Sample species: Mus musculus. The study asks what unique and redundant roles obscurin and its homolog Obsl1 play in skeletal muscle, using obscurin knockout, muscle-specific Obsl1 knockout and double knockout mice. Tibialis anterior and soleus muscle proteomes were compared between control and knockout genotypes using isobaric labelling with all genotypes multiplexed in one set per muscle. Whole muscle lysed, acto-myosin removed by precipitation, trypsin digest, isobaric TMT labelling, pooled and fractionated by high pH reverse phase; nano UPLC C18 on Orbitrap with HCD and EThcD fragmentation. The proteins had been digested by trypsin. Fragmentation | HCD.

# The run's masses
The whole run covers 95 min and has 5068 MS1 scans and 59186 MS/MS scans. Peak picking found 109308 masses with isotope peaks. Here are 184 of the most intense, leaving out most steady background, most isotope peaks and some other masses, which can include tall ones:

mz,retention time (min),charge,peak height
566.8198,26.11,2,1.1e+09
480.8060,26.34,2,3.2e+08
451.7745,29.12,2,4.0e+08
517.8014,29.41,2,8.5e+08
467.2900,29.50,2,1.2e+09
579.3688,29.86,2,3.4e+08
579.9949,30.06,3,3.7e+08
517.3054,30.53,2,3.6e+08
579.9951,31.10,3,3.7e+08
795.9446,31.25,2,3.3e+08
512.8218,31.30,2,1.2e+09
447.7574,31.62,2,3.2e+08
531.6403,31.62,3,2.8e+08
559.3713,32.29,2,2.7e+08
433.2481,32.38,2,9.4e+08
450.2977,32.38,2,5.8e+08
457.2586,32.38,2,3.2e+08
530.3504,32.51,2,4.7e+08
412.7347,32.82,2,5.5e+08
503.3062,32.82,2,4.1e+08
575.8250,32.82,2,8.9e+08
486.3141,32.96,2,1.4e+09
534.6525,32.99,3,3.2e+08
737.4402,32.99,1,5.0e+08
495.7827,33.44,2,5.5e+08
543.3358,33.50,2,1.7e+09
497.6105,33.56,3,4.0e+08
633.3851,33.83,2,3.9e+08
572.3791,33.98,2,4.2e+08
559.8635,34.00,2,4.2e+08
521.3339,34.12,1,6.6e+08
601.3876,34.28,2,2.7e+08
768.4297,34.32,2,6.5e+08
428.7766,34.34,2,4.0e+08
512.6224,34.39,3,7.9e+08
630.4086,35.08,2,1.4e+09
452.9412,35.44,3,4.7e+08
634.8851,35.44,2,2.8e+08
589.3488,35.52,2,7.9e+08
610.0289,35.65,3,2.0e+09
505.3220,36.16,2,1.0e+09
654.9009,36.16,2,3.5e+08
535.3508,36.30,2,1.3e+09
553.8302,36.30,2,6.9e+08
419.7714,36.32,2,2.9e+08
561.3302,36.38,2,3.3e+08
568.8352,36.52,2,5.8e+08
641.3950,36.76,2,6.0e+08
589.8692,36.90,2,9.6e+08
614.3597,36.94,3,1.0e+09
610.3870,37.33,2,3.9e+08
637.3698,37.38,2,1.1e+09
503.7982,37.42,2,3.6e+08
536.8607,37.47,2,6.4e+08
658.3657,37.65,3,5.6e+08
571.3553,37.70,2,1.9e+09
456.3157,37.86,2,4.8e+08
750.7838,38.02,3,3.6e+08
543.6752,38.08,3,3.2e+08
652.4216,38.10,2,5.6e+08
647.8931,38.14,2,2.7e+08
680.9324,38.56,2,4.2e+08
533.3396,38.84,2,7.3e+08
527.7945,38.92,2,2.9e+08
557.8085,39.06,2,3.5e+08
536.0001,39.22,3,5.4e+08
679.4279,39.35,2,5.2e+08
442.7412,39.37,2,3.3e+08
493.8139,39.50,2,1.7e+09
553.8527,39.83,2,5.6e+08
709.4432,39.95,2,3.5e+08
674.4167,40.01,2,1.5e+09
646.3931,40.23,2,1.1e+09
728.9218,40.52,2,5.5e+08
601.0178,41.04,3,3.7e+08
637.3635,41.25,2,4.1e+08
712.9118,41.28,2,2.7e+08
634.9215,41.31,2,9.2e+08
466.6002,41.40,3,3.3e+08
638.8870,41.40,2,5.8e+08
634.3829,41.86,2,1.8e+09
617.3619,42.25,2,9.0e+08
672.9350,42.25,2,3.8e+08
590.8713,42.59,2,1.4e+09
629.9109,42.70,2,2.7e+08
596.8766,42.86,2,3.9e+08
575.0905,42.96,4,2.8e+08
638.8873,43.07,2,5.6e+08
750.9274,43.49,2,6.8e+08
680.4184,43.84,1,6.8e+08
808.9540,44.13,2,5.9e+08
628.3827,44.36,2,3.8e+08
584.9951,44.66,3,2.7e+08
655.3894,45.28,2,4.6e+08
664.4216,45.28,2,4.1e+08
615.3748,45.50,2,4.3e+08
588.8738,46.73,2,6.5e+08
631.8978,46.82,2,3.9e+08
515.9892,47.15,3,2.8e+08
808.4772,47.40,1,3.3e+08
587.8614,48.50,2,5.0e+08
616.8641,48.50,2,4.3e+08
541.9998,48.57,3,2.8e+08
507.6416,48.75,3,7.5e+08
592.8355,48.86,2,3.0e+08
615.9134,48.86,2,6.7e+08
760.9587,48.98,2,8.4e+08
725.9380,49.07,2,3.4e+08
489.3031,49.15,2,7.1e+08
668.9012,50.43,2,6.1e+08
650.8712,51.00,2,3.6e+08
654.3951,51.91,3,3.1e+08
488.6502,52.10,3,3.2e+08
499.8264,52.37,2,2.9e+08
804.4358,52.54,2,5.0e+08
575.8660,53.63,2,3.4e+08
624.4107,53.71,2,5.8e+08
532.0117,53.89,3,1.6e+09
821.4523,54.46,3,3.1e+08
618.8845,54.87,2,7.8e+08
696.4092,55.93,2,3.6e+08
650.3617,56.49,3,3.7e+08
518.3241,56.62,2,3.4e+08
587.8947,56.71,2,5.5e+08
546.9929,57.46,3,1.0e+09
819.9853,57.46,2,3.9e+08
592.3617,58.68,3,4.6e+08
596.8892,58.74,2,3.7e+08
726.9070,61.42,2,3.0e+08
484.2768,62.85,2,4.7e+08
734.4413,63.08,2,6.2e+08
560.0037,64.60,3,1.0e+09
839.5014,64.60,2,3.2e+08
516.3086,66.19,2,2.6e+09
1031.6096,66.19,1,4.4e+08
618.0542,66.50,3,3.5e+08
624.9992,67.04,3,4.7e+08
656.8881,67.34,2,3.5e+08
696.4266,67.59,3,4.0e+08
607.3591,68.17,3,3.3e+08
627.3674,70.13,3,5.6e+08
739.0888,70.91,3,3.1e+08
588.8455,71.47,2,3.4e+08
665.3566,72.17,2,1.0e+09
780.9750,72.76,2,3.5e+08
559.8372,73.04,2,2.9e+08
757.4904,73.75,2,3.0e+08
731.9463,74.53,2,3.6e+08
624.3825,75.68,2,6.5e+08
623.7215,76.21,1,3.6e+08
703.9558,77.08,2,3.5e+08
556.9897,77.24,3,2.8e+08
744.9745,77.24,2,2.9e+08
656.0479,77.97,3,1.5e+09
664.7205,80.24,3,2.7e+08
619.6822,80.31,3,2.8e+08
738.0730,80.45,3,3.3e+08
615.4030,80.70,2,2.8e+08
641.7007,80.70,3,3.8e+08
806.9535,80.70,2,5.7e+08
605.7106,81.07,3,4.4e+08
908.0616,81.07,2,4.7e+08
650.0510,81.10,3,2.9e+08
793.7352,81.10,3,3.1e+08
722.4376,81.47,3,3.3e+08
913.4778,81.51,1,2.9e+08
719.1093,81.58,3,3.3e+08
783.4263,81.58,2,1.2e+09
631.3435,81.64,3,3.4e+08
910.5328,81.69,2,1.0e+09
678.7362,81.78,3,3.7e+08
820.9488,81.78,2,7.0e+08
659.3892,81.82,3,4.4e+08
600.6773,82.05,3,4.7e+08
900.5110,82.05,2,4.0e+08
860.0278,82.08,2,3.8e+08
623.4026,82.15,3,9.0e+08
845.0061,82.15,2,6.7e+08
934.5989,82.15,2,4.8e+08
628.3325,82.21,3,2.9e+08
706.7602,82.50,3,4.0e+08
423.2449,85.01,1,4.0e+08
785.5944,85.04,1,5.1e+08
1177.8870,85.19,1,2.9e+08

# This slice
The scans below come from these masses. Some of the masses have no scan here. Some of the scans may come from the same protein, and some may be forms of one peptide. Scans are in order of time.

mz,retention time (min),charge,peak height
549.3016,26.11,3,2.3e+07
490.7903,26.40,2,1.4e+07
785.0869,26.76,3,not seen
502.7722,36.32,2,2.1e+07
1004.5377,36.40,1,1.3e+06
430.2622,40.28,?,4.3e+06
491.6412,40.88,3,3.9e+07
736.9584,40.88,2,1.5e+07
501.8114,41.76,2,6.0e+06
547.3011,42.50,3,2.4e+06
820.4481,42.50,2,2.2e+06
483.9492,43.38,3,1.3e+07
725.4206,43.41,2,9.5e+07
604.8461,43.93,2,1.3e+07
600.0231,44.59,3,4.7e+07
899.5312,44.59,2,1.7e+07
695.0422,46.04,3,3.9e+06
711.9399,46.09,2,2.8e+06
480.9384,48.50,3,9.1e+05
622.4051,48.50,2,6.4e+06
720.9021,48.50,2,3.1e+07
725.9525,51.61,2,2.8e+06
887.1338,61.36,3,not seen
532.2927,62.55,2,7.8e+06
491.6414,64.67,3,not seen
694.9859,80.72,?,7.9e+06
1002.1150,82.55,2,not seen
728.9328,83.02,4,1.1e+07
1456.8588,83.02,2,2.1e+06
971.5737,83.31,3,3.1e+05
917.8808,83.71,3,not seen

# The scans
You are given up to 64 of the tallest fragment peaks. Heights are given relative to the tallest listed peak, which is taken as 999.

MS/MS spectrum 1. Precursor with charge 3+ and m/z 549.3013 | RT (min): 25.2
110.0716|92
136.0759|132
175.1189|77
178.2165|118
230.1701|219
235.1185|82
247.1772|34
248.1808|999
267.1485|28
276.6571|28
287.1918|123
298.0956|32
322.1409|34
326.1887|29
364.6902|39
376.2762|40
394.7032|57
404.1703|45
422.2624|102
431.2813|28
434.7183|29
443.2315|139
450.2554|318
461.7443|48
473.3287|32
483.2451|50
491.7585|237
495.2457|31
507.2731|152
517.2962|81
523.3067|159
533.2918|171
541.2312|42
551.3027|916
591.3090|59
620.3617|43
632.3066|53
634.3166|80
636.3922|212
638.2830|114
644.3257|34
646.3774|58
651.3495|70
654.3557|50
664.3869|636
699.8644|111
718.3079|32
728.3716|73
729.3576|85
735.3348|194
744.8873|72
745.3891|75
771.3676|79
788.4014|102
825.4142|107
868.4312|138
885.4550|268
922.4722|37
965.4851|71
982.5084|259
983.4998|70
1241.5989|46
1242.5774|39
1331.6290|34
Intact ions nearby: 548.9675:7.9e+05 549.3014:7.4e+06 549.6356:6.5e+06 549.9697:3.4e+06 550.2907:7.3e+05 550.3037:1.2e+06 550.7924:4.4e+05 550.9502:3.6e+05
Fragment annotation: -
Suggested sequence: no confident match

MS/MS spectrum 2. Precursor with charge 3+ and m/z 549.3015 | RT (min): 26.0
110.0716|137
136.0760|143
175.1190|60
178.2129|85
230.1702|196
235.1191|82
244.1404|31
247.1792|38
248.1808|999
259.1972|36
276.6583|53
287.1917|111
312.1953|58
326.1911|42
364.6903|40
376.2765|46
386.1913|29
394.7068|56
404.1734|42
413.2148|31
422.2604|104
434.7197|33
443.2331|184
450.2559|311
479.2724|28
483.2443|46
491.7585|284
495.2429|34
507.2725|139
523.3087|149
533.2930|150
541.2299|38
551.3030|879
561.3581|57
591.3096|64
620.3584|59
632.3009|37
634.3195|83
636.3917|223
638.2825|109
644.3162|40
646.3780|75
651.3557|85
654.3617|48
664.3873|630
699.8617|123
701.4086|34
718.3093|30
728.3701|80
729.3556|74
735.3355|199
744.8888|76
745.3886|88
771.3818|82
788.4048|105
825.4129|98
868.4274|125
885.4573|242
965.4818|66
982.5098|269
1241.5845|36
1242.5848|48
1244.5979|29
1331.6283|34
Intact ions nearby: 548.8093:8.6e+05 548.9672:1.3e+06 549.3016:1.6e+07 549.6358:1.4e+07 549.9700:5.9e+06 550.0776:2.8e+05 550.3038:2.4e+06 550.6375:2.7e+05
Fragment annotation: -
Suggested sequence: unassigned

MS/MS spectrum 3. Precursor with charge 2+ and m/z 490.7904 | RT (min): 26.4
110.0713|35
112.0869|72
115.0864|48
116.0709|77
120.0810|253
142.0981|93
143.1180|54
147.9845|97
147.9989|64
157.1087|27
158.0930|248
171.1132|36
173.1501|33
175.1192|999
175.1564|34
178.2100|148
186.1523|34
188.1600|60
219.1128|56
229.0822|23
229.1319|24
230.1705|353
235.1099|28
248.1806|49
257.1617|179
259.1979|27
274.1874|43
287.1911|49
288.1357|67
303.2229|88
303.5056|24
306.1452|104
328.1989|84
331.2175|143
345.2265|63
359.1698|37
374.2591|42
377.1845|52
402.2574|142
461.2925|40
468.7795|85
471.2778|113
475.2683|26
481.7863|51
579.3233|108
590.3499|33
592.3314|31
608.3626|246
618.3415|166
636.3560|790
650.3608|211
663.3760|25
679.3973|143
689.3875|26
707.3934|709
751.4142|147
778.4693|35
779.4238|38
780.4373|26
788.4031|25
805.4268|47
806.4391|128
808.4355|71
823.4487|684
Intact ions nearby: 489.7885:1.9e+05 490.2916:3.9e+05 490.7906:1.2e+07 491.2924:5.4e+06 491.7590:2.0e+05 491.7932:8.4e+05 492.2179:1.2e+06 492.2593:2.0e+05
Fragment annotation: y1 = 175.1192, b4 = 636.3560, b5 = 707.3934, intact tag = 230.1705, immonium F = 120.0810, y1-NH3 = 158.0930, a4 = 608.3626, y6 = 650.3608, y2-NH3 = 257.1617, b4-H2O = 618.3415, a5 = 679.3973, b1 = 331.2175, b2 = 402.2574, b3-H2O = 471.2778, y5 = 579.3233, internal ASF = 306.1452, a1 = 303.2229, y3-NH3 = 328.1989, immonium R-NH3 = 112.0869, internal ASF-H2O = 288.1357, y3 = 345.2265, internal FA = 219.1128, internal AV-CO = 143.1180, internal ASFA = 377.1845, precursor-H2O 2+ = 481.7863, y2 = 274.1874, a2 = 374.2591, a3 = 461.2925, internal AV = 171.1132, internal SF = 235.1099, y1-H2O = 157.1087, b5-H2O = 689.3875, y4-NH3 = 475.2683
Suggested sequence: [TMT6plex]-TASFAVR
Assignment confidence: 95%

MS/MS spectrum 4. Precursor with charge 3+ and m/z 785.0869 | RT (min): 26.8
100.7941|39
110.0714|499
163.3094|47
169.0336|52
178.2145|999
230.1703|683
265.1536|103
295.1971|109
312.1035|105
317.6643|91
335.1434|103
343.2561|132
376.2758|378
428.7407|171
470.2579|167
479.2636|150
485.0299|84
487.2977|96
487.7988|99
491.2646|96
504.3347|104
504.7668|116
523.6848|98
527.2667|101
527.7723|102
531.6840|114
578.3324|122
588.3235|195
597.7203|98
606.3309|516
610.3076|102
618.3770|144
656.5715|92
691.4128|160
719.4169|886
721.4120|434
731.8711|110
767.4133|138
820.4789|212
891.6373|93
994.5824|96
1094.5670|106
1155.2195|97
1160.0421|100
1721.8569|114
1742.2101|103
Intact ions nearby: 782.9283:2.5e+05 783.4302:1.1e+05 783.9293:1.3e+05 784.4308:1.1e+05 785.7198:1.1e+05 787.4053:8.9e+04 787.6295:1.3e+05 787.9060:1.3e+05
Fragment annotation: b5 = 719.4169, intact tag = 230.1703, b4 = 606.3309, immonium H = 110.0714, y1 = 376.2758, y5 = 820.4789, b4-H2O = 588.3235, b6 2+ = 428.7407, b7-H2O 2+ = 470.2579, b7 2+ = 479.2636, y3 = 618.3770, a4 = 578.3324, y2 = 504.3347, b8-NH3 2+ = 527.7723
Suggested sequence: [TMT6plex]-STSTLHTNM[Oxidation]TTLTTNQK[TMT6plex]
Assignment confidence: 99%

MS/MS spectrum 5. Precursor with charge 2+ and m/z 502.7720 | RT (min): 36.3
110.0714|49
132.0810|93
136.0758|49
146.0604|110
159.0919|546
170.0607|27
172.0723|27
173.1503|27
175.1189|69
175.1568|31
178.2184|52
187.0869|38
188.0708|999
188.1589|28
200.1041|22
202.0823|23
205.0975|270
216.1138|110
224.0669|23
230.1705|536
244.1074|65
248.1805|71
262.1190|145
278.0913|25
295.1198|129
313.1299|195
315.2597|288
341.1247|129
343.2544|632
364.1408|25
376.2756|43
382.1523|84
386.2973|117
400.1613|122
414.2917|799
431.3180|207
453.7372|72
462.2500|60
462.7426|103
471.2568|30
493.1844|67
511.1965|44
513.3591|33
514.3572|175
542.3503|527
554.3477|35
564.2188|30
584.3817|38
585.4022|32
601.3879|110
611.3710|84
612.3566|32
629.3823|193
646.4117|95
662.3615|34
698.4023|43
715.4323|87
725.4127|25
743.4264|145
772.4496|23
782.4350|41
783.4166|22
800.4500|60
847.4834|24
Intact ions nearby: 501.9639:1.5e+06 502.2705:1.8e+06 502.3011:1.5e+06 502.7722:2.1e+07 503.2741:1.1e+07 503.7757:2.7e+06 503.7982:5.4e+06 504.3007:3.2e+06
Fragment annotation: b2 = 414.2917, b1 = 343.2544, immonium W = 159.0919, intact tag = 230.1705, b3 = 542.3503, a1 = 315.2597, y1 = 205.0975, b4 = 629.3823, a3 = 514.3572, y2 = 262.1190, b5 = 743.4264, a2 = 386.2973, a4 = 601.3879, a5 = 715.4323, b4-H2O = 611.3710, y2-H2O = 244.1074, b6 = 800.4500, b6-H2O = 782.4350, y1-H2O = 187.0869, b4-NH3 = 612.3566, internal NG = 172.0723, b5-H2O = 725.4127, internal SN = 202.0823, a6 = 772.4496, b6-NH3 = 783.4166, internal AQ = 200.1041
Suggested sequence: [TMT6plex]-LAQSNGW
Assignment confidence: 99%

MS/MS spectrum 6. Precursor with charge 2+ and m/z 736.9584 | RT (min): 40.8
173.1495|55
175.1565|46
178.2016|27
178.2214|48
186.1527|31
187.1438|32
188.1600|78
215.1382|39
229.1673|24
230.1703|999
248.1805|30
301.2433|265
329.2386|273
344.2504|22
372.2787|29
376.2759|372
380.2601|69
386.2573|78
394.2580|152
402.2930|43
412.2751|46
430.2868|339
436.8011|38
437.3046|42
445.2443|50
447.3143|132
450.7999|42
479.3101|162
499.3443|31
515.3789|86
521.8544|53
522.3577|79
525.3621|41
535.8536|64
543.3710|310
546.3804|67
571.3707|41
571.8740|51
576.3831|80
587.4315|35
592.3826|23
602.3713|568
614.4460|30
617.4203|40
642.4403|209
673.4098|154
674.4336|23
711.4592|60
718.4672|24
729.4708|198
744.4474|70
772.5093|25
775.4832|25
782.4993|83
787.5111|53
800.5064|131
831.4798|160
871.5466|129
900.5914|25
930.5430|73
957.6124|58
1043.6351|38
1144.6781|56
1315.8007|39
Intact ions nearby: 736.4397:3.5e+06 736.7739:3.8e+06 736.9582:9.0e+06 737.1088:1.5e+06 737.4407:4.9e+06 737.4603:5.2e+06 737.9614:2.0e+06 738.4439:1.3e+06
Fragment annotation: intact tag = 230.1703, y3 = 602.3713, y1 = 376.2759, b2 = 430.2868, b3 = 543.3710, b1 = 329.2386, a1 = 301.2433, b4 = 642.4403, b5 = 729.4708, y6 = 831.4798, y4 = 673.4098, b6 = 800.5064, b7 = 871.5466, a3 = 515.3789, b6-H2O = 782.4993, y7 = 930.5430, y5 = 744.4474, b5-H2O = 711.4592, y9 = 1144.6781, b2-H2O = 412.2751, a2 = 402.2930, b3-H2O = 525.3621, internal TL = 215.1382, y8 = 1043.6351, internal TL-CO = 187.1438, a4 = 614.4460, a6 = 772.5093
Suggested sequence: [TMT6plex]-VTLVSAAPEK[TMT6plex]
Assignment confidence: 99%
Likely interfering peptide: [TMT6plex]-K[TMT6plex]AEIGIAM[Oxidation]GSGTAVAK[TMT6plex]/3 at m/z 736.44, with y2 = 447.3143, y3 = 546.3804, y4 = 617.4203, y5 = 718.4672, y6 = 775.4832, b3 = 787.5111, b4 = 900.5914, b5 = 957.6124

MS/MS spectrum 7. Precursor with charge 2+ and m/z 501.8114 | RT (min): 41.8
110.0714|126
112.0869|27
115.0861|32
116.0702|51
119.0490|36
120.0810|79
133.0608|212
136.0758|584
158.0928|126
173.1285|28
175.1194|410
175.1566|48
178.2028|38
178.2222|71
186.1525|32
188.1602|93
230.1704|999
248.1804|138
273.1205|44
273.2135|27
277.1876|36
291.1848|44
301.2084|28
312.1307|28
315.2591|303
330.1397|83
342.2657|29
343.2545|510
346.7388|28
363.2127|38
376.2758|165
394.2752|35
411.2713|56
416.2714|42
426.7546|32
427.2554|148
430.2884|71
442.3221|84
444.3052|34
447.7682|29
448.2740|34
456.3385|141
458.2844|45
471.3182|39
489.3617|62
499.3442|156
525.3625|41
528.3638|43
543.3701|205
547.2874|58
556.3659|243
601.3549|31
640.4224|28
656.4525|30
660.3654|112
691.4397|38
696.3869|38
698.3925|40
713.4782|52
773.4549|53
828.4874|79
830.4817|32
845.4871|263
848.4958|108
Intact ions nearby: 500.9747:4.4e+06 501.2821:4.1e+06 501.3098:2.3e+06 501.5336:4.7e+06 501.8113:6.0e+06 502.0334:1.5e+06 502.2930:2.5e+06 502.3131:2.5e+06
Fragment annotation: intact tag = 230.1704, b1 = 343.2545, y1 = 175.1194, a1 = 315.2591, b3 = 543.3701, b2 = 456.3385, y1-NH3 = 158.0928, y6 = 660.3654, y3-NH3 = 330.1397, b6 = 828.4874, y5 = 547.2874, b5 = 713.4782, y2-NH3 = 273.1205, b3-H2O = 525.3625, b4 = 656.4525, immonium R-NH3 = 112.0869
Suggested sequence: [TMT6plex]-LLSLGDR
Assignment confidence: 99%

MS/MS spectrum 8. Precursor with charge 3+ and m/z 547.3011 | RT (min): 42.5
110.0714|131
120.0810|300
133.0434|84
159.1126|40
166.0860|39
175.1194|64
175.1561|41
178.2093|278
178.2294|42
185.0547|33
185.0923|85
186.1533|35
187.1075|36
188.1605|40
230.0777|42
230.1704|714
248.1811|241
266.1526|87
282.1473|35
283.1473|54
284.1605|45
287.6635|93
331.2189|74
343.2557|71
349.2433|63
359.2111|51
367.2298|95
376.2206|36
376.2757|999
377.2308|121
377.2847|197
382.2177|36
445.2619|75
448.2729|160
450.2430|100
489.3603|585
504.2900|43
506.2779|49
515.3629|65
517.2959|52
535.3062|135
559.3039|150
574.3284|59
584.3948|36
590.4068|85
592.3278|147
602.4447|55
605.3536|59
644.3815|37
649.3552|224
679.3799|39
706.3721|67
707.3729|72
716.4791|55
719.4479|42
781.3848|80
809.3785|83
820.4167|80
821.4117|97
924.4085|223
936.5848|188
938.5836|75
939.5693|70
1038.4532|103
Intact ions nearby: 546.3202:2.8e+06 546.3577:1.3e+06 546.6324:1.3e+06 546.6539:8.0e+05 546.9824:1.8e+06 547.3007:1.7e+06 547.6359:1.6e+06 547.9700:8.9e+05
Fragment annotation: y1 = 376.2757, intact tag = 230.1704, y2 = 489.3603, immonium F = 120.0810, b5 = 649.3552, b7 = 924.4085, b2 = 448.2729, b4 = 592.3278, b3 = 535.3062, b8 = 1038.4532, immonium C(cam) = 133.0434, b6 = 809.3785, a6 = 781.3848, a1 = 349.2433, y3 = 602.4447, y4 = 716.4791, b3-H2O = 517.2959, internal DN = 230.0777
Suggested sequence: [TMT6plex]-FASGGC[Carbamidomethyl]DNLIK[TMT6plex]
Assignment confidence: 99%

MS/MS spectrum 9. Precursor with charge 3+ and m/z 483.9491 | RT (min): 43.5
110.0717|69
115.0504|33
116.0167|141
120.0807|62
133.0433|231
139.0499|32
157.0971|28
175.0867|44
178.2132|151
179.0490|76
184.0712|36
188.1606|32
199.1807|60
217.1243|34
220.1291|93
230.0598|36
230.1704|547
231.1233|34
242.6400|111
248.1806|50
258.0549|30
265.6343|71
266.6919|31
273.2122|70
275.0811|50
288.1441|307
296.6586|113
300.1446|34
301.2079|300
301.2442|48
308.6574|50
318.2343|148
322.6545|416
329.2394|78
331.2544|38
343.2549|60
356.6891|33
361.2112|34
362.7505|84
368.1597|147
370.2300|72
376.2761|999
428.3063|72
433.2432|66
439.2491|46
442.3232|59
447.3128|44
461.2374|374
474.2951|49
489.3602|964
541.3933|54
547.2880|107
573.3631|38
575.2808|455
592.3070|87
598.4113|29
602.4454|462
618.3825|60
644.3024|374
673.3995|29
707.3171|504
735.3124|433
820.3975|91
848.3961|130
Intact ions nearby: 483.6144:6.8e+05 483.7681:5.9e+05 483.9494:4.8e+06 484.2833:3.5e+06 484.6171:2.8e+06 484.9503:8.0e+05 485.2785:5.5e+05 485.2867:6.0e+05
Fragment annotation: y1 = 376.2761, y2 = 489.3602, intact tag = 230.1704, a4 = 707.3171, y3 = 602.4454, b3 = 575.2808, b4 = 735.3124, b2 = 461.2374, b1 = 301.2079, immonium C(cam) = 133.0433, b5 = 848.3961, a3 = 547.2880, a5 = 820.3975, a1 = 273.2122, a2 = 433.2432, internal C[Carbamidomethyl]N = 275.0811
Suggested sequence: [TMT6plex]-AC[Carbamidomethyl]NC[Carbamidomethyl]LLLK[TMT6plex]
Assignment confidence: 99%

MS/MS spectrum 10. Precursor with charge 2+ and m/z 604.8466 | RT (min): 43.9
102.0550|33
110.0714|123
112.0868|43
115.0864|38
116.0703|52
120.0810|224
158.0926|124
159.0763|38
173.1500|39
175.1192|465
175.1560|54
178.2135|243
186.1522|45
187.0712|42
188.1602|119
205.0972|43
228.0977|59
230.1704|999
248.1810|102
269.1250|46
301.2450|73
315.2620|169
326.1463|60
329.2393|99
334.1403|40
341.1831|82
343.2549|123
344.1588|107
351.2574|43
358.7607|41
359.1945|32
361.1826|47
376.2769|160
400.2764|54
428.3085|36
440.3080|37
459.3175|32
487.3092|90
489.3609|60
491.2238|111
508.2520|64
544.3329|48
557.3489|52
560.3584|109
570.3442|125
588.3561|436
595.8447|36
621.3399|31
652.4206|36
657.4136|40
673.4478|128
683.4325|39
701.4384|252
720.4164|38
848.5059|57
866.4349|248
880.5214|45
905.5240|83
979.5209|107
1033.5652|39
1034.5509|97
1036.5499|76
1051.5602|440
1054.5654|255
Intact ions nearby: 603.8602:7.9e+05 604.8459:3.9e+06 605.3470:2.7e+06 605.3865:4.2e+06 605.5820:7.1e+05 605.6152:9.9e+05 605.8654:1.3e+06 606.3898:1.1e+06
Fragment annotation: intact tag = 230.1704, y1 = 175.1192, b4 = 588.3561, b5 = 701.4384, y8 = 866.4349, immonium F = 120.0810, a1 = 315.2620, a5 = 673.4478, b4-H2O = 570.3442, y1-NH3 = 158.0926, b1 = 343.2549, y4-NH3 = 491.2238, a4 = 560.3584, y3-NH3 = 344.1588, b3 = 487.3092, b7 = 905.5240, y4 = 508.2520, b6 = 848.5059, b2 = 400.2764, y3 = 361.1826, immonium R-NH3 = 112.0868, internal FGE = 334.1403, b5-H2O = 683.4325, precursor-H2O 2+ = 595.8447, immonium E = 102.0550, internal GSTI = 359.1945, a3 = 459.3175, y5 = 621.3399
Suggested sequence: [TMT6plex]-IGSTIFGER
Assignment confidence: 99%

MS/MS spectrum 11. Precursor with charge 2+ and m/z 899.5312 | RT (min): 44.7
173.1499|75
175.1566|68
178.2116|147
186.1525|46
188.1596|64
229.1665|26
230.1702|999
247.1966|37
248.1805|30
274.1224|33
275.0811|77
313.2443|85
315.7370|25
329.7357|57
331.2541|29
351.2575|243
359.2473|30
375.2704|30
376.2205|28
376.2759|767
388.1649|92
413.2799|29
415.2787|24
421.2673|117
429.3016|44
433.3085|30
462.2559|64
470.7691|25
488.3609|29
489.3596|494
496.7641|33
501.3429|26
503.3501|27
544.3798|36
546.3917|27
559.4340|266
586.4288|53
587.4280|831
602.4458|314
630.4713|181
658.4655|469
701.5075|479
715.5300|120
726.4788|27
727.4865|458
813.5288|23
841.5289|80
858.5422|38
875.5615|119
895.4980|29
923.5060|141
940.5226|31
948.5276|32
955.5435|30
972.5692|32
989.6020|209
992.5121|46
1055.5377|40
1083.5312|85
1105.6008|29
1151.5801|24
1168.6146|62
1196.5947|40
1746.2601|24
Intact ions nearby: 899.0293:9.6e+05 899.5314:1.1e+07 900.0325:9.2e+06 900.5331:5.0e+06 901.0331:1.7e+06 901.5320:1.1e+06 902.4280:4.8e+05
Compared with scan 9, this peptide measures about 348.22 Da heavier. The peaks in common include that scan's y1, y2 and y3. Shifted by that mass: that scan's b3 to 923.5060 (b4 here), b4 to 1083.5312 (b5 here).
Fragment annotation: intact tag = 230.1702, b1 = 587.4280, y1 = 376.2759, y2 = 489.3596, b2 = 658.4655, y3 = 602.4458, a1 = 559.4340, y6 = 989.6020, a2 = 630.4713, b4 = 923.5060, y4 = 715.5300, y5 = 875.5615, internal NC[Carbamidomethyl]L = 388.1649, b5 = 1083.5312, internal NC[Carbamidomethyl] = 275.0811, b4 2+ = 462.2559, a5 = 1055.5377, y5-NH3 = 858.5422, internal C[Carbamidomethyl]L = 274.1224, y6-NH3 = 972.5692, y1-NH3 = 359.2473
Suggested sequence: [TMT6plex]-K[TMT6plex]AC[Trioxidation]NC[Carbamidomethyl]LLLK[TMT6plex]
Assignment confidence: 90%

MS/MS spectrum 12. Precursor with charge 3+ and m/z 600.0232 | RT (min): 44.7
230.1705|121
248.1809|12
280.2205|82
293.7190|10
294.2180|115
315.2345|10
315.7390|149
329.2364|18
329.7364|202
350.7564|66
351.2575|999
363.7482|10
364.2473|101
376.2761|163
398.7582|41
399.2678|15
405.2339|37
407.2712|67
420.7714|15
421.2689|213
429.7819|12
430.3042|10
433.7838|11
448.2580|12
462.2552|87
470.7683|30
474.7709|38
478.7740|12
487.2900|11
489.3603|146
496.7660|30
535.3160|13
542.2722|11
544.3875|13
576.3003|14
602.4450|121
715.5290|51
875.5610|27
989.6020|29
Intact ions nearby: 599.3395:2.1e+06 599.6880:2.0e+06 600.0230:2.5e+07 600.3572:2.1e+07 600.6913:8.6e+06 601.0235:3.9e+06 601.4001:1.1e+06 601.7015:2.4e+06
The same neutral mass as scan 11, at another charge and at about the same time. Recurring here: scan 11's b4 2+, y1, y2, y3, y4, y5 and y6.
Fragment annotation: b2 2+ = 329.7364, y1 = 376.2761, y2 = 489.3603, y3 = 602.4450, intact tag = 230.1705, b1 2+ = 294.2180, b4 2+ = 462.2552, y4 = 715.5290, b3 2+ = 405.2339, y6 = 989.6020, y5 = 875.5610, b5 2+ = 542.2722
Suggested sequence: [TMT6plex]-K[TMT6plex]AC[Trioxidation]NC[Carbamidomethyl]LLLK[TMT6plex]
Assignment confidence: 90%

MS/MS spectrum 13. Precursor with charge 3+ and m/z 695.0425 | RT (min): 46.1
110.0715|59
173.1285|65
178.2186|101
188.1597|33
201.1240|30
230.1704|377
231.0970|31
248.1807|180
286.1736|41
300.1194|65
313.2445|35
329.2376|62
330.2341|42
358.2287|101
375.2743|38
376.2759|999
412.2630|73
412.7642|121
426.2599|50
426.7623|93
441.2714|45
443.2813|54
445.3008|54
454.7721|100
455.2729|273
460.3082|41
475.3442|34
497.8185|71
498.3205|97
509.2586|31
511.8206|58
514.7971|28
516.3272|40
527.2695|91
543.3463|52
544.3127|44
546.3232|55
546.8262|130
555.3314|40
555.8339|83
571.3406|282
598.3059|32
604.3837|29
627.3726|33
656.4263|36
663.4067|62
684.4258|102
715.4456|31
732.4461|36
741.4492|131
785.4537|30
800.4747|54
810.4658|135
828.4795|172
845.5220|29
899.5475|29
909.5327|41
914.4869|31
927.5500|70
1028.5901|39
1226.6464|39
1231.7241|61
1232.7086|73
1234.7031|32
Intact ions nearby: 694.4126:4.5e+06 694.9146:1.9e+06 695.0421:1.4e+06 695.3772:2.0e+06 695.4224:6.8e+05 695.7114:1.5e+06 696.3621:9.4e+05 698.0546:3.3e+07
Fragment annotation: y1 = 376.2759, intact tag = 230.1704, b3 = 571.3406, b6 = 828.4795, b6-H2O = 810.4658, b5 = 741.4492, b4 = 684.4258, y2 = 527.2695, b7 = 927.5500, internal VT-CO = 173.1285, b1 = 329.2376, b2 = 443.2813, a3 = 543.3463, b2-NH3 = 426.2599, b7-H2O = 909.5327, b10-H2O = 1226.6464, b8 = 1028.5901, a4 = 656.4263, y3 = 598.3059, y2-H2O = 509.2586, internal TE = 231.0970, internal VT = 201.1240, a7 = 899.5475
Suggested sequence: [TMT6plex]-VNQIGSVTESLQAC[Trioxidation]K[TMT6plex]
Assignment confidence: 45%
Other contenders: [TMT6plex]-VNQIGSVTESIQAC[Trioxidation]K[TMT6plex] [45%]

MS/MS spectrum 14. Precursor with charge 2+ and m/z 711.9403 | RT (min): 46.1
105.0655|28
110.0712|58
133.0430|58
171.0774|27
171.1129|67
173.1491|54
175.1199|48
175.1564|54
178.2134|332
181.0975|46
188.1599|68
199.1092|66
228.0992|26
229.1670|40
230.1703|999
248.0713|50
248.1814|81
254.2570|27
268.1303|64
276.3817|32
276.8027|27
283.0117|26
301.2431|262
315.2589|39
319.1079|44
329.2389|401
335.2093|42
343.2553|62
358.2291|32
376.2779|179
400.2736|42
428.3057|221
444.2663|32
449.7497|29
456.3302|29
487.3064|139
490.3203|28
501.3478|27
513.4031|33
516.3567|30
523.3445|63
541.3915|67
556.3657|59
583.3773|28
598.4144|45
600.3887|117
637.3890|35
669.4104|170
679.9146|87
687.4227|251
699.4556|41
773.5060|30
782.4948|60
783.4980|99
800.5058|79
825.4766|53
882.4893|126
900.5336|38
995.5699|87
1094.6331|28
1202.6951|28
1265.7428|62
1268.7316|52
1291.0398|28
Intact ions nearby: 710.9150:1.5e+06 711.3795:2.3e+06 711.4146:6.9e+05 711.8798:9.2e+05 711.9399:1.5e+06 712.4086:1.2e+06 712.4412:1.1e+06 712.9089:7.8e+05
Fragment annotation: intact tag = 230.1703, b1 = 329.2389, a1 = 301.2431, b2 = 428.3057, y1 = 376.2779, y6 = 882.4893, y7 = 995.5699, b3 = 541.3915, y2 = 523.3445, y5 = 825.4766, b4 = 598.4144, b5 = 699.4556, b7 = 900.5336, y3 = 637.3890, a3 = 513.4031, y8 = 1094.6331
Suggested sequence: [TMT6plex]-VVLGTSNFK[TMT6plex]
Assignment confidence: 99%

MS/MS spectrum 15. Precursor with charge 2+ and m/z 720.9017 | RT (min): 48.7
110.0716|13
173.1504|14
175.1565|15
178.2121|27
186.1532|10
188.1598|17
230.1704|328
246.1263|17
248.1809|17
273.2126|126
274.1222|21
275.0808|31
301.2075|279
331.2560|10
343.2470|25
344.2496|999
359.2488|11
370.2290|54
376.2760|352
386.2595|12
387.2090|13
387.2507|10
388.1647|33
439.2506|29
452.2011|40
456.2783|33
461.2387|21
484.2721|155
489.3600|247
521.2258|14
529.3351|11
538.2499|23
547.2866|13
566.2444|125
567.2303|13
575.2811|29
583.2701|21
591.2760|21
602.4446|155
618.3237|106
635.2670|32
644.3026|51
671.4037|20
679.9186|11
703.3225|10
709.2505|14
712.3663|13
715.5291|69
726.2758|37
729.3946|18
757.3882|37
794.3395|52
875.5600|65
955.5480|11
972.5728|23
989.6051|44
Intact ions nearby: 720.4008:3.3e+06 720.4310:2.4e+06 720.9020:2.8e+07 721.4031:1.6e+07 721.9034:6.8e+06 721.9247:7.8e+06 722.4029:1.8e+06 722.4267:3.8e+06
Compared with scan 9, the neutral mass is about 9.04 Da lighter. Shared peaks include that scan's b1, y1, y2 and y3. Moved by the same mass: that scan's b2 to 452.2011, b3 to 566.2444, b4 to 726.2758.
Fragment annotation: y1 = 376.2760, intact tag = 230.1704, b1 = 301.2075, y2 = 489.3600, y3 = 602.4446, a1 = 273.2126, b3 = 566.2444, y4 = 715.5291, y5 = 875.5600, y6 = 989.6051, b2 = 452.2011, b4 = 726.2758, internal NC[Carbamidomethyl]L = 388.1647, internal NC[Carbamidomethyl] = 275.0808, a3 = 538.2499, y6-NH3 = 972.5728, internal C[Carbamidomethyl]L = 274.1222, internal C[Carbamidomethyl]L-CO = 246.1263, b4-NH3 = 709.2505, internal C[Carbamidomethyl]LL = 387.2090, y1-NH3 = 359.2488
Suggested sequence: [TMT6plex]-AC[Trioxidation]NC[Carbamidomethyl]LLLK[TMT6plex]
Assignment confidence: 90%

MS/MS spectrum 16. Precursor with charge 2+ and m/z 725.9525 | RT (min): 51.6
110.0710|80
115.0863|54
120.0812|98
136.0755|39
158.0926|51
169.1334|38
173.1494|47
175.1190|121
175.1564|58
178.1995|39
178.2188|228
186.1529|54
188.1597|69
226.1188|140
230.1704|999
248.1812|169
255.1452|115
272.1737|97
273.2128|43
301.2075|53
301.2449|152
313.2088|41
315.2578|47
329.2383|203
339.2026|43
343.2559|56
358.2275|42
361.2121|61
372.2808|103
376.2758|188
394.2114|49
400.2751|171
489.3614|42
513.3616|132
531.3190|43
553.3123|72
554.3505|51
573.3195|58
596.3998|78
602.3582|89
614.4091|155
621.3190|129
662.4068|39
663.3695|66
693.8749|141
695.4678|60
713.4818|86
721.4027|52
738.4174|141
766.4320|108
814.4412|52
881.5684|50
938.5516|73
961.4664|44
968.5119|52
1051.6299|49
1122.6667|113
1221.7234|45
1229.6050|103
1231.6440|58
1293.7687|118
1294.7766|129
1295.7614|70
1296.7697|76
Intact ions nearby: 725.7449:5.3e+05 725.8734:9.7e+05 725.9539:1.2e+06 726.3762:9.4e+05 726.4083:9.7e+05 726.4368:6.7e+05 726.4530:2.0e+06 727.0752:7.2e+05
Fragment annotation: intact tag = 230.1704, b1 = 329.2383, b2 = 400.2751, b4 = 614.4091, a1 = 301.2449, y7 = 738.4174, b3 = 513.3616, y1 = 175.1190, y11 = 1122.6667, a2 = 372.2808, b5 = 713.4818, b4-H2O = 596.3998, y9 = 938.5516, y5-NH3 = 553.3123, b5-H2O = 695.4678, y7-NH3 = 721.4027, y1-NH3 = 158.0926, b7 = 881.5684, internal PAPQ = 394.2114, y10 = 1051.6299, internal PQL = 339.2026
Suggested sequence: [TMT6plex]-VAITVPAPQLGR
Assignment confidence: 99%

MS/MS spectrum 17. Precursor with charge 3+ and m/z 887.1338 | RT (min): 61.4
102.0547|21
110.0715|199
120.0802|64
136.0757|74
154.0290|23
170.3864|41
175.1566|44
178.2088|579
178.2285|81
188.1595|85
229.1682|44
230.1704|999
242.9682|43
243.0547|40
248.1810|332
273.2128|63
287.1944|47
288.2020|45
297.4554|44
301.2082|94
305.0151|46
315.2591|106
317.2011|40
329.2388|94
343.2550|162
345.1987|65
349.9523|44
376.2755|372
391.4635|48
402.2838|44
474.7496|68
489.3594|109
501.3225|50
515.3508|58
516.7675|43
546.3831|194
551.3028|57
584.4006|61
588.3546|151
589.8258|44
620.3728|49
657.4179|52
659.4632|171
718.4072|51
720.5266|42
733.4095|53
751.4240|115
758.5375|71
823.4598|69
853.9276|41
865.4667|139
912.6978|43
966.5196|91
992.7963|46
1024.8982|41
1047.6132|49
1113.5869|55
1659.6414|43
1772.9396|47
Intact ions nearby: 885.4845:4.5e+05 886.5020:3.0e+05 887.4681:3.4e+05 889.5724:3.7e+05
Fragment annotation: intact tag = 230.1704, y1 = 376.2755, y3 = 546.3831, y4 = 659.4632, b1 = 343.2550, b4 = 588.3546, b6 = 865.4667, b5 = 751.4240, y2 = 489.3594, a1 = 315.2591, b7 = 966.5196, immonium Y = 136.0757, y5 = 758.5375, b5-H2O = 733.4095, b3 = 501.3225, immonium E = 102.0547
Suggested sequence: [TMT6plex]-LTGSYNTM[Oxidation]VGNNEGSMVLGLK[TMT6plex]
Assignment confidence: 60%
Other contenders: [TMT6plex]-LTGSYNTMVGNNEGSM[Oxidation]VLGLK[TMT6plex] [35%]

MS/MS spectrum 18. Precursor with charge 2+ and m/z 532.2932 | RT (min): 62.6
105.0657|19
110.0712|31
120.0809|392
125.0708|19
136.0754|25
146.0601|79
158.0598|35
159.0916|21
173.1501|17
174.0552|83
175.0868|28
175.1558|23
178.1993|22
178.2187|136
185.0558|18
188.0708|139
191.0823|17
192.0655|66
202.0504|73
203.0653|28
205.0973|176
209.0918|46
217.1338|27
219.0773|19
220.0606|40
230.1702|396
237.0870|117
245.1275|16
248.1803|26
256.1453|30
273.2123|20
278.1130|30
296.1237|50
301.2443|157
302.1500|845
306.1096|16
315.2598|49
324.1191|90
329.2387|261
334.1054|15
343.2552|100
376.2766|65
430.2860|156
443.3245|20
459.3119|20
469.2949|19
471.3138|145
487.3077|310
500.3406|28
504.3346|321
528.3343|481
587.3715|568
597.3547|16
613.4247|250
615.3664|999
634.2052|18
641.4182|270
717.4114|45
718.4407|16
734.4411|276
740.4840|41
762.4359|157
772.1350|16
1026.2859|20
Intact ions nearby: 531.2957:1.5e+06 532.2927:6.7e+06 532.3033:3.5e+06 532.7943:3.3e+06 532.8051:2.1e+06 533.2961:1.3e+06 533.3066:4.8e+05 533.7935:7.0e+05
Fragment annotation: b4 = 615.3664, y2 = 302.1500, a4 = 587.3715, intact tag = 230.1702, immonium F = 120.0809, b3 = 487.3077, a5 = 734.4411, b1 = 329.2387, y1 = 205.0973, a1 = 301.2443, b5 = 762.4359, b2 = 430.2860, internal FP-CO = 217.1338, immonium W = 159.0916, a3 = 459.3119, b3-H2O = 469.2949, internal FP = 245.1275, b4-H2O = 597.3547
Suggested sequence: [TMT6plex]-VTGQFPW
Assignment confidence: 98%

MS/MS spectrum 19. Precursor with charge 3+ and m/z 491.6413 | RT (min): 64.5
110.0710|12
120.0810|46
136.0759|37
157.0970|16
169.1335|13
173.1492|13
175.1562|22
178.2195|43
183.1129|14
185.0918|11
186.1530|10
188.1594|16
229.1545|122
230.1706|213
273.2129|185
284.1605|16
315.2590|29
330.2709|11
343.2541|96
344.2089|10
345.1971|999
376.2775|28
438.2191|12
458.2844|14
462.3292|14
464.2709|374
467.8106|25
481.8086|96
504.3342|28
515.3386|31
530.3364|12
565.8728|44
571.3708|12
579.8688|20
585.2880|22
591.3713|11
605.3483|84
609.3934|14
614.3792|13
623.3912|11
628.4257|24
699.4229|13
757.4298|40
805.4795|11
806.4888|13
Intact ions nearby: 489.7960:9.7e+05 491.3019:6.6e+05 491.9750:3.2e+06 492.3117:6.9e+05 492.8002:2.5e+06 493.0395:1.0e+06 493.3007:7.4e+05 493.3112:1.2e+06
Fragment annotation: b1 = 345.1971, intact tag = 230.1706, b5 = 757.4298, y1 = 376.2775, y2 = 504.3342, b2 = 458.2844, b3 = 571.3708
Suggested sequence: [TMT6plex]-DILADIVQK[TMT6plex]
Assignment confidence: 98%

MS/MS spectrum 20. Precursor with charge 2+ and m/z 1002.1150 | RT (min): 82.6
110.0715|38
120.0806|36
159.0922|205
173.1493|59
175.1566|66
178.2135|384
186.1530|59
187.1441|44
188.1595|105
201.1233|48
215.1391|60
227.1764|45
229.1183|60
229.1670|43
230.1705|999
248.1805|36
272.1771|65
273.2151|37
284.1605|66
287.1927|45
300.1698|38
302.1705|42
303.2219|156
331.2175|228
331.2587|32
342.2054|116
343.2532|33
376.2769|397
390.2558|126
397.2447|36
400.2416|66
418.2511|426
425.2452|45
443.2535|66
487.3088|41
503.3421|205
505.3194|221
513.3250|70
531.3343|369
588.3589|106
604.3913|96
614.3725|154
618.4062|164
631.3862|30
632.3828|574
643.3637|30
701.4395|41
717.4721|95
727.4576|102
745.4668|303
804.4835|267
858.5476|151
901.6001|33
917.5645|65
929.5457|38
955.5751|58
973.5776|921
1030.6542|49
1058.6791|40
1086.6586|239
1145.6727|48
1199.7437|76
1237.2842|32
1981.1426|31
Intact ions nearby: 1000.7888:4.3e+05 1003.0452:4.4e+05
Fragment annotation: intact tag = 230.1705, b7 = 973.5776, b4 = 632.3828, b2 = 418.2511, y1 = 376.2769, b3 = 531.3343, b5 = 745.4668, y4 = 804.4835, b8 = 1086.6586, b1 = 331.2175, y2 = 505.3194, a3 = 503.3421, immonium W = 159.0922, y3 = 618.4062, a1 = 303.2219, b4-H2O = 614.3725, b6 = 858.5476, a2 = 390.2558, internal LLD = 342.2054, b5-H2O = 727.4576, a4 = 604.3913, a5 = 717.4721, b9 = 1199.7437, b3-H2O = 513.3250, b2-H2O = 400.2416, internal TLLD = 443.2535, internal SLT-H2O = 284.1605, y5 = 917.5645, internal IW-CO = 272.1771, internal LT = 215.1391, internal LD = 229.1183, b7-H2O = 955.5751, y6 = 1030.6542, internal SL = 201.1233, y7 = 1145.6727, internal LL = 227.1764, internal LT-CO = 187.1441, internal SLT = 302.1705, y2-H2O = 487.3088, internal IW = 300.1698
Suggested sequence: [TMT6plex]-TSLTLLDLIWLEK[TMT6plex]
Assignment confidence: 99%

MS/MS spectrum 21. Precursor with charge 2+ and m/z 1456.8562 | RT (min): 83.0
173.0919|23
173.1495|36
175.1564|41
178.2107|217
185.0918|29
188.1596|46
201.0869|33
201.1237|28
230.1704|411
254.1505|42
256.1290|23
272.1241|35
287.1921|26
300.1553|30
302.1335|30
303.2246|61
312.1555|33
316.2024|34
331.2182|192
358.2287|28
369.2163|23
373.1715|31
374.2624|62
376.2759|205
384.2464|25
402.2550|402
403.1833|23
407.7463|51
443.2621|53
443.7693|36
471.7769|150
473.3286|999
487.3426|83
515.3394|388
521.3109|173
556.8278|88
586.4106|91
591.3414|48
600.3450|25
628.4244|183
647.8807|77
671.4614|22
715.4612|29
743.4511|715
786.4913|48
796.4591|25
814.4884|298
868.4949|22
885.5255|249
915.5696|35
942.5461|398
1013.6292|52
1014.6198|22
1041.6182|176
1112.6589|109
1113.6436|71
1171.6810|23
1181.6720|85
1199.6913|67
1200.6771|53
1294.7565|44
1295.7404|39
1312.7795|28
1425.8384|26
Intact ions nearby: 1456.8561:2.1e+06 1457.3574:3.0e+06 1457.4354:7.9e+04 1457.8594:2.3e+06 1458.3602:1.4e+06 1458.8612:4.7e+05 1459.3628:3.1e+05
Fragment annotation: y2 = 473.3286, b5 = 743.4511, intact tag = 230.1704, b2 = 402.2550, b8 = 942.5461, b3 = 515.3394, b6 = 814.4884, b7 = 885.5255, y1 = 376.2759, b1 = 331.2182, b4 = 628.4244, b9 = 1041.6182, b10 = 1112.6589, y3 = 586.4106, b11-H2O = 1181.6720, a3 = 487.3426, b11 = 1199.6913, a2 = 374.2624, a1 = 303.2246, a6 = 786.4913, b12-H2O = 1294.7565, internal AEA = 272.1241, y6 = 915.5696, internal AE = 201.0869, internal TAEA = 373.1715, internal LDA = 300.1553, internal TAE = 302.1335, y4 = 715.4612, internal SL = 201.1237, b12 = 1312.7795, b2-H2O = 384.2464, internal TA = 173.0919, internal TTAE = 403.1833
Suggested sequence: [TMT6plex]-TALLDAAGVASLLTTAEAVVTEIPK[TMT6plex]
Assignment confidence: 99%

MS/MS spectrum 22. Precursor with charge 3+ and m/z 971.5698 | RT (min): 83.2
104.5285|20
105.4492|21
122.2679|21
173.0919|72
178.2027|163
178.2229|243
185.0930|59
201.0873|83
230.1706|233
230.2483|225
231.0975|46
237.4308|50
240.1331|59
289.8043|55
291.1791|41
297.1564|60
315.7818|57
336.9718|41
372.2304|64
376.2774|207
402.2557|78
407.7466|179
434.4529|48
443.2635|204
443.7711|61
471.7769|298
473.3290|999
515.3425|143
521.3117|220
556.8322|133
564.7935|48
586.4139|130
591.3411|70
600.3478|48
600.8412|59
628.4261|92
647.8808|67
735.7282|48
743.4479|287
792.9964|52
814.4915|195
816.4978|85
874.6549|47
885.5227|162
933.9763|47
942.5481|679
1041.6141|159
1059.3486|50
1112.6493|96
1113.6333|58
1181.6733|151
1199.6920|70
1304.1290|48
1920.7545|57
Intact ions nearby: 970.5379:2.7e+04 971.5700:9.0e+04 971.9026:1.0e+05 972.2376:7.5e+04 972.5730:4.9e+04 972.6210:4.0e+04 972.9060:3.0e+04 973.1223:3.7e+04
Same neutral mass as scan 21, in a different charge state and at about the same time. The peaks in common include scan 21's b7, b8, b9, b10, b11, y1, y2 and y3.
Fragment annotation: y2 = 473.3290, b8 = 942.5481, b5 = 743.4479, intact tag = 230.1706, y1 = 376.2774, b6 = 814.4915, b7 = 885.5227, b9 = 1041.6141, b11-H2O = 1181.6733, b3 = 515.3425, y3 = 586.4139, b10 = 1112.6493, b4 = 628.4261, y5 = 816.4978, internal AE = 201.0873, b2 = 402.2557, internal TA = 173.0919, b11 = 1199.6920, internal TE = 231.0975
Suggested sequence: [TMT6plex]-TALLDAAGVASLLTTAEAVVTEIPK[TMT6plex]
Assignment confidence: 99%

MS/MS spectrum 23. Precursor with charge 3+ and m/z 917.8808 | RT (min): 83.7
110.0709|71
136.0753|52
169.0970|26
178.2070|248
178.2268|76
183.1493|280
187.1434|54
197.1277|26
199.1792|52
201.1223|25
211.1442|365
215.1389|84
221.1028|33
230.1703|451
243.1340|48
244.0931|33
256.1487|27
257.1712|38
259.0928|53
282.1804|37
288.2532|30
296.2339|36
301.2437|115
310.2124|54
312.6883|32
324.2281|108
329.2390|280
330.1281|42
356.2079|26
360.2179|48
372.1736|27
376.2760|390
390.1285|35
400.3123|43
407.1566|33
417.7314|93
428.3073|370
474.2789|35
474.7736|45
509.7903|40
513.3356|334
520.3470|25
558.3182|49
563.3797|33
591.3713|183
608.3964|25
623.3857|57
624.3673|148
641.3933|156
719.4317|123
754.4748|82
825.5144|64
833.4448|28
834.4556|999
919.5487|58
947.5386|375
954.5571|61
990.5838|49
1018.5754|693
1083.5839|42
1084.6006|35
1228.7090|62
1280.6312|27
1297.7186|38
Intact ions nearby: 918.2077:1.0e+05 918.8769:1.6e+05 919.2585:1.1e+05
Fragment annotation: b5 = 834.4556, b7 = 1018.5754, intact tag = 230.1703, y1 = 376.2760, b6 = 947.5386, b2 = 428.3073, internal PL = 211.1442, y2 = 513.3356, b1 = 329.2390, internal PL-CO = 183.1493, b3 = 591.3713, y3 = 641.3933, y3-NH3 = 624.3673, b4 = 719.4317, a1 = 301.2437, internal PLI = 324.2281, internal LT = 215.1389, y4 = 754.4748, immonium H = 110.0709, y5 = 825.5144, b9 = 1228.7090, y6 = 954.5571, a6 = 919.5487, y3-H2O = 623.3857, internal LT-CO = 187.1434, internal EE = 259.0928, immonium Y = 136.0753, a7 = 990.5838, internal IE = 243.1340, a2 = 400.3123, internal EEA = 330.1281, y9 = 1297.7186, y2 2+ = 257.1712, internal LAP = 282.1804, internal QD = 244.0931, a3 = 563.3797, internal YQD = 407.1566, y3-NH3 2+ = 312.6883, internal IEE = 372.1736, internal AP = 169.0970, internal LT-H2O = 197.1277
Suggested sequence: [TMT6plex]-VVYQDLAPLILTIEEAIQHK[TMT6plex]
Assignment confidence: 90%

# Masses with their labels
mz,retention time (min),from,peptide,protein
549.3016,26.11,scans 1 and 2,unknown,-
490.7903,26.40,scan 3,[TMT6plex]-TASFAVR,Samm50
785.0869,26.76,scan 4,[TMT6plex]-STSTLHTNM[Oxidation]TTLTTNQK[TMT6plex],Mtnd5
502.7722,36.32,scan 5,[TMT6plex]-LAQSNGW,Eno3 (or a close relative)
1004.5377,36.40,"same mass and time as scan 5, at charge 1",[TMT6plex]-LAQSNGW,Eno3 (or a close relative)
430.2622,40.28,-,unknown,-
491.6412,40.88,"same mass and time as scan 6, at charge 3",[TMT6plex]-VTLVSAAPEK[TMT6plex],Acot13
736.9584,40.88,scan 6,[TMT6plex]-VTLVSAAPEK[TMT6plex],Acot13
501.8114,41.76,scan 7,[TMT6plex]-LLSLGDR,Inppl1
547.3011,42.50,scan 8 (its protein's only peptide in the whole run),[TMT6plex]-FASGGC[Carbamidomethyl]DNLIK[TMT6plex],Sec13 (rests on one peptide)
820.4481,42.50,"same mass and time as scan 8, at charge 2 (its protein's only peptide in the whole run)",[TMT6plex]-FASGGC[Carbamidomethyl]DNLIK[TMT6plex],Sec13 (rests on one peptide)
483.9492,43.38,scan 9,[TMT6plex]-AC[Carbamidomethyl]NC[Carbamidomethyl]LLLK[TMT6plex],Eno3 (or a close relative)
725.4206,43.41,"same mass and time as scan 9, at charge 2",[TMT6plex]-AC[Carbamidomethyl]NC[Carbamidomethyl]LLLK[TMT6plex],Eno3 (or a close relative)
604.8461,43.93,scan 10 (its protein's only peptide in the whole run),[TMT6plex]-IGSTIFGER,Plpbp (rests on one peptide)
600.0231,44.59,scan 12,[TMT6plex]-K[TMT6plex]AC[Trioxidation]NC[Carbamidomethyl]LLLK[TMT6plex],Eno3 (or a close relative)
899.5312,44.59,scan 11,[TMT6plex]-K[TMT6plex]AC[Trioxidation]NC[Carbamidomethyl]LLLK[TMT6plex],Eno3 (or a close relative)
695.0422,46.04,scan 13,[TMT6plex]-VNQIGSVTESLQAC[Trioxidation]K[TMT6plex] (I or L uncertain),Eno3 (or a close relative)
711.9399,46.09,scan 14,[TMT6plex]-VVLGTSNFK[TMT6plex],Tfrc
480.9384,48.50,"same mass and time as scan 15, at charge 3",[TMT6plex]-AC[Trioxidation]NC[Carbamidomethyl]LLLK[TMT6plex],Eno3 (or a close relative)
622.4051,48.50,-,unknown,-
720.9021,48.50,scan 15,[TMT6plex]-AC[Trioxidation]NC[Carbamidomethyl]LLLK[TMT6plex],Eno3 (or a close relative)
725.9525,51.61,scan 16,[TMT6plex]-VAITVPAPQLGR,Inppl1
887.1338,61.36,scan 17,[TMT6plex]-LTGSYNTM[Oxidation]VGNNEGSMVLGLK[TMT6plex] (site uncertain),Samm50
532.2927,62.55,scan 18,[TMT6plex]-VTGQFPW,Samm50
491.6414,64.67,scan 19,[TMT6plex]-DILADIVQK[TMT6plex],Aox1
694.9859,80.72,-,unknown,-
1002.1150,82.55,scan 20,[TMT6plex]-TSLTLLDLIWLEK[TMT6plex],Mtnd5
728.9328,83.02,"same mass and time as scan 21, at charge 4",[TMT6plex]-TALLDAAGVASLLTTAEAVVTEIPK[TMT6plex],Hspd1
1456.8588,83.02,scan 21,[TMT6plex]-TALLDAAGVASLLTTAEAVVTEIPK[TMT6plex],Hspd1
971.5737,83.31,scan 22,[TMT6plex]-TALLDAAGVASLLTTAEAVVTEIPK[TMT6plex],Hspd1
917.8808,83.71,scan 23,[TMT6plex]-VVYQDLAPLILTIEEAIQHK[TMT6plex],Aox1

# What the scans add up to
- Scans 3, 17 and 18: 3 peptides of Sorting and assembly machinery component 50 homolog (Samm50, Q8BGH2). These scans cover residues 128-148, 195-201 and 241-247 of its 469 residues.
- Scans 4 and 20: 2 peptides of NADH-ubiquinone oxidoreductase chain 5 (Mtnd5, P03921). These scans cover residues 548-560 and 565-581 of its 607 residues.
- Scans 5, 9, 11, 12, 13 and 15: 4 peptides of Beta-enolase (Eno3, P21550). These scans cover residues 335-365 of its 434 residues. Each could also come from a close relative.
- Scans 7 and 16: 2 peptides of Phosphatidylinositol 3,4,5-trisphosphate 5-phosphatase 2 (Inppl1, Q6P549). These scans cover residues 583-589 and 1018-1029 of its 1257 residues.
- Scans 19 and 23: 2 peptides of Aldehyde oxidase 1 (Aox1, O54754). These scans cover residues 316-324 and 690-709 of its 1333 residues.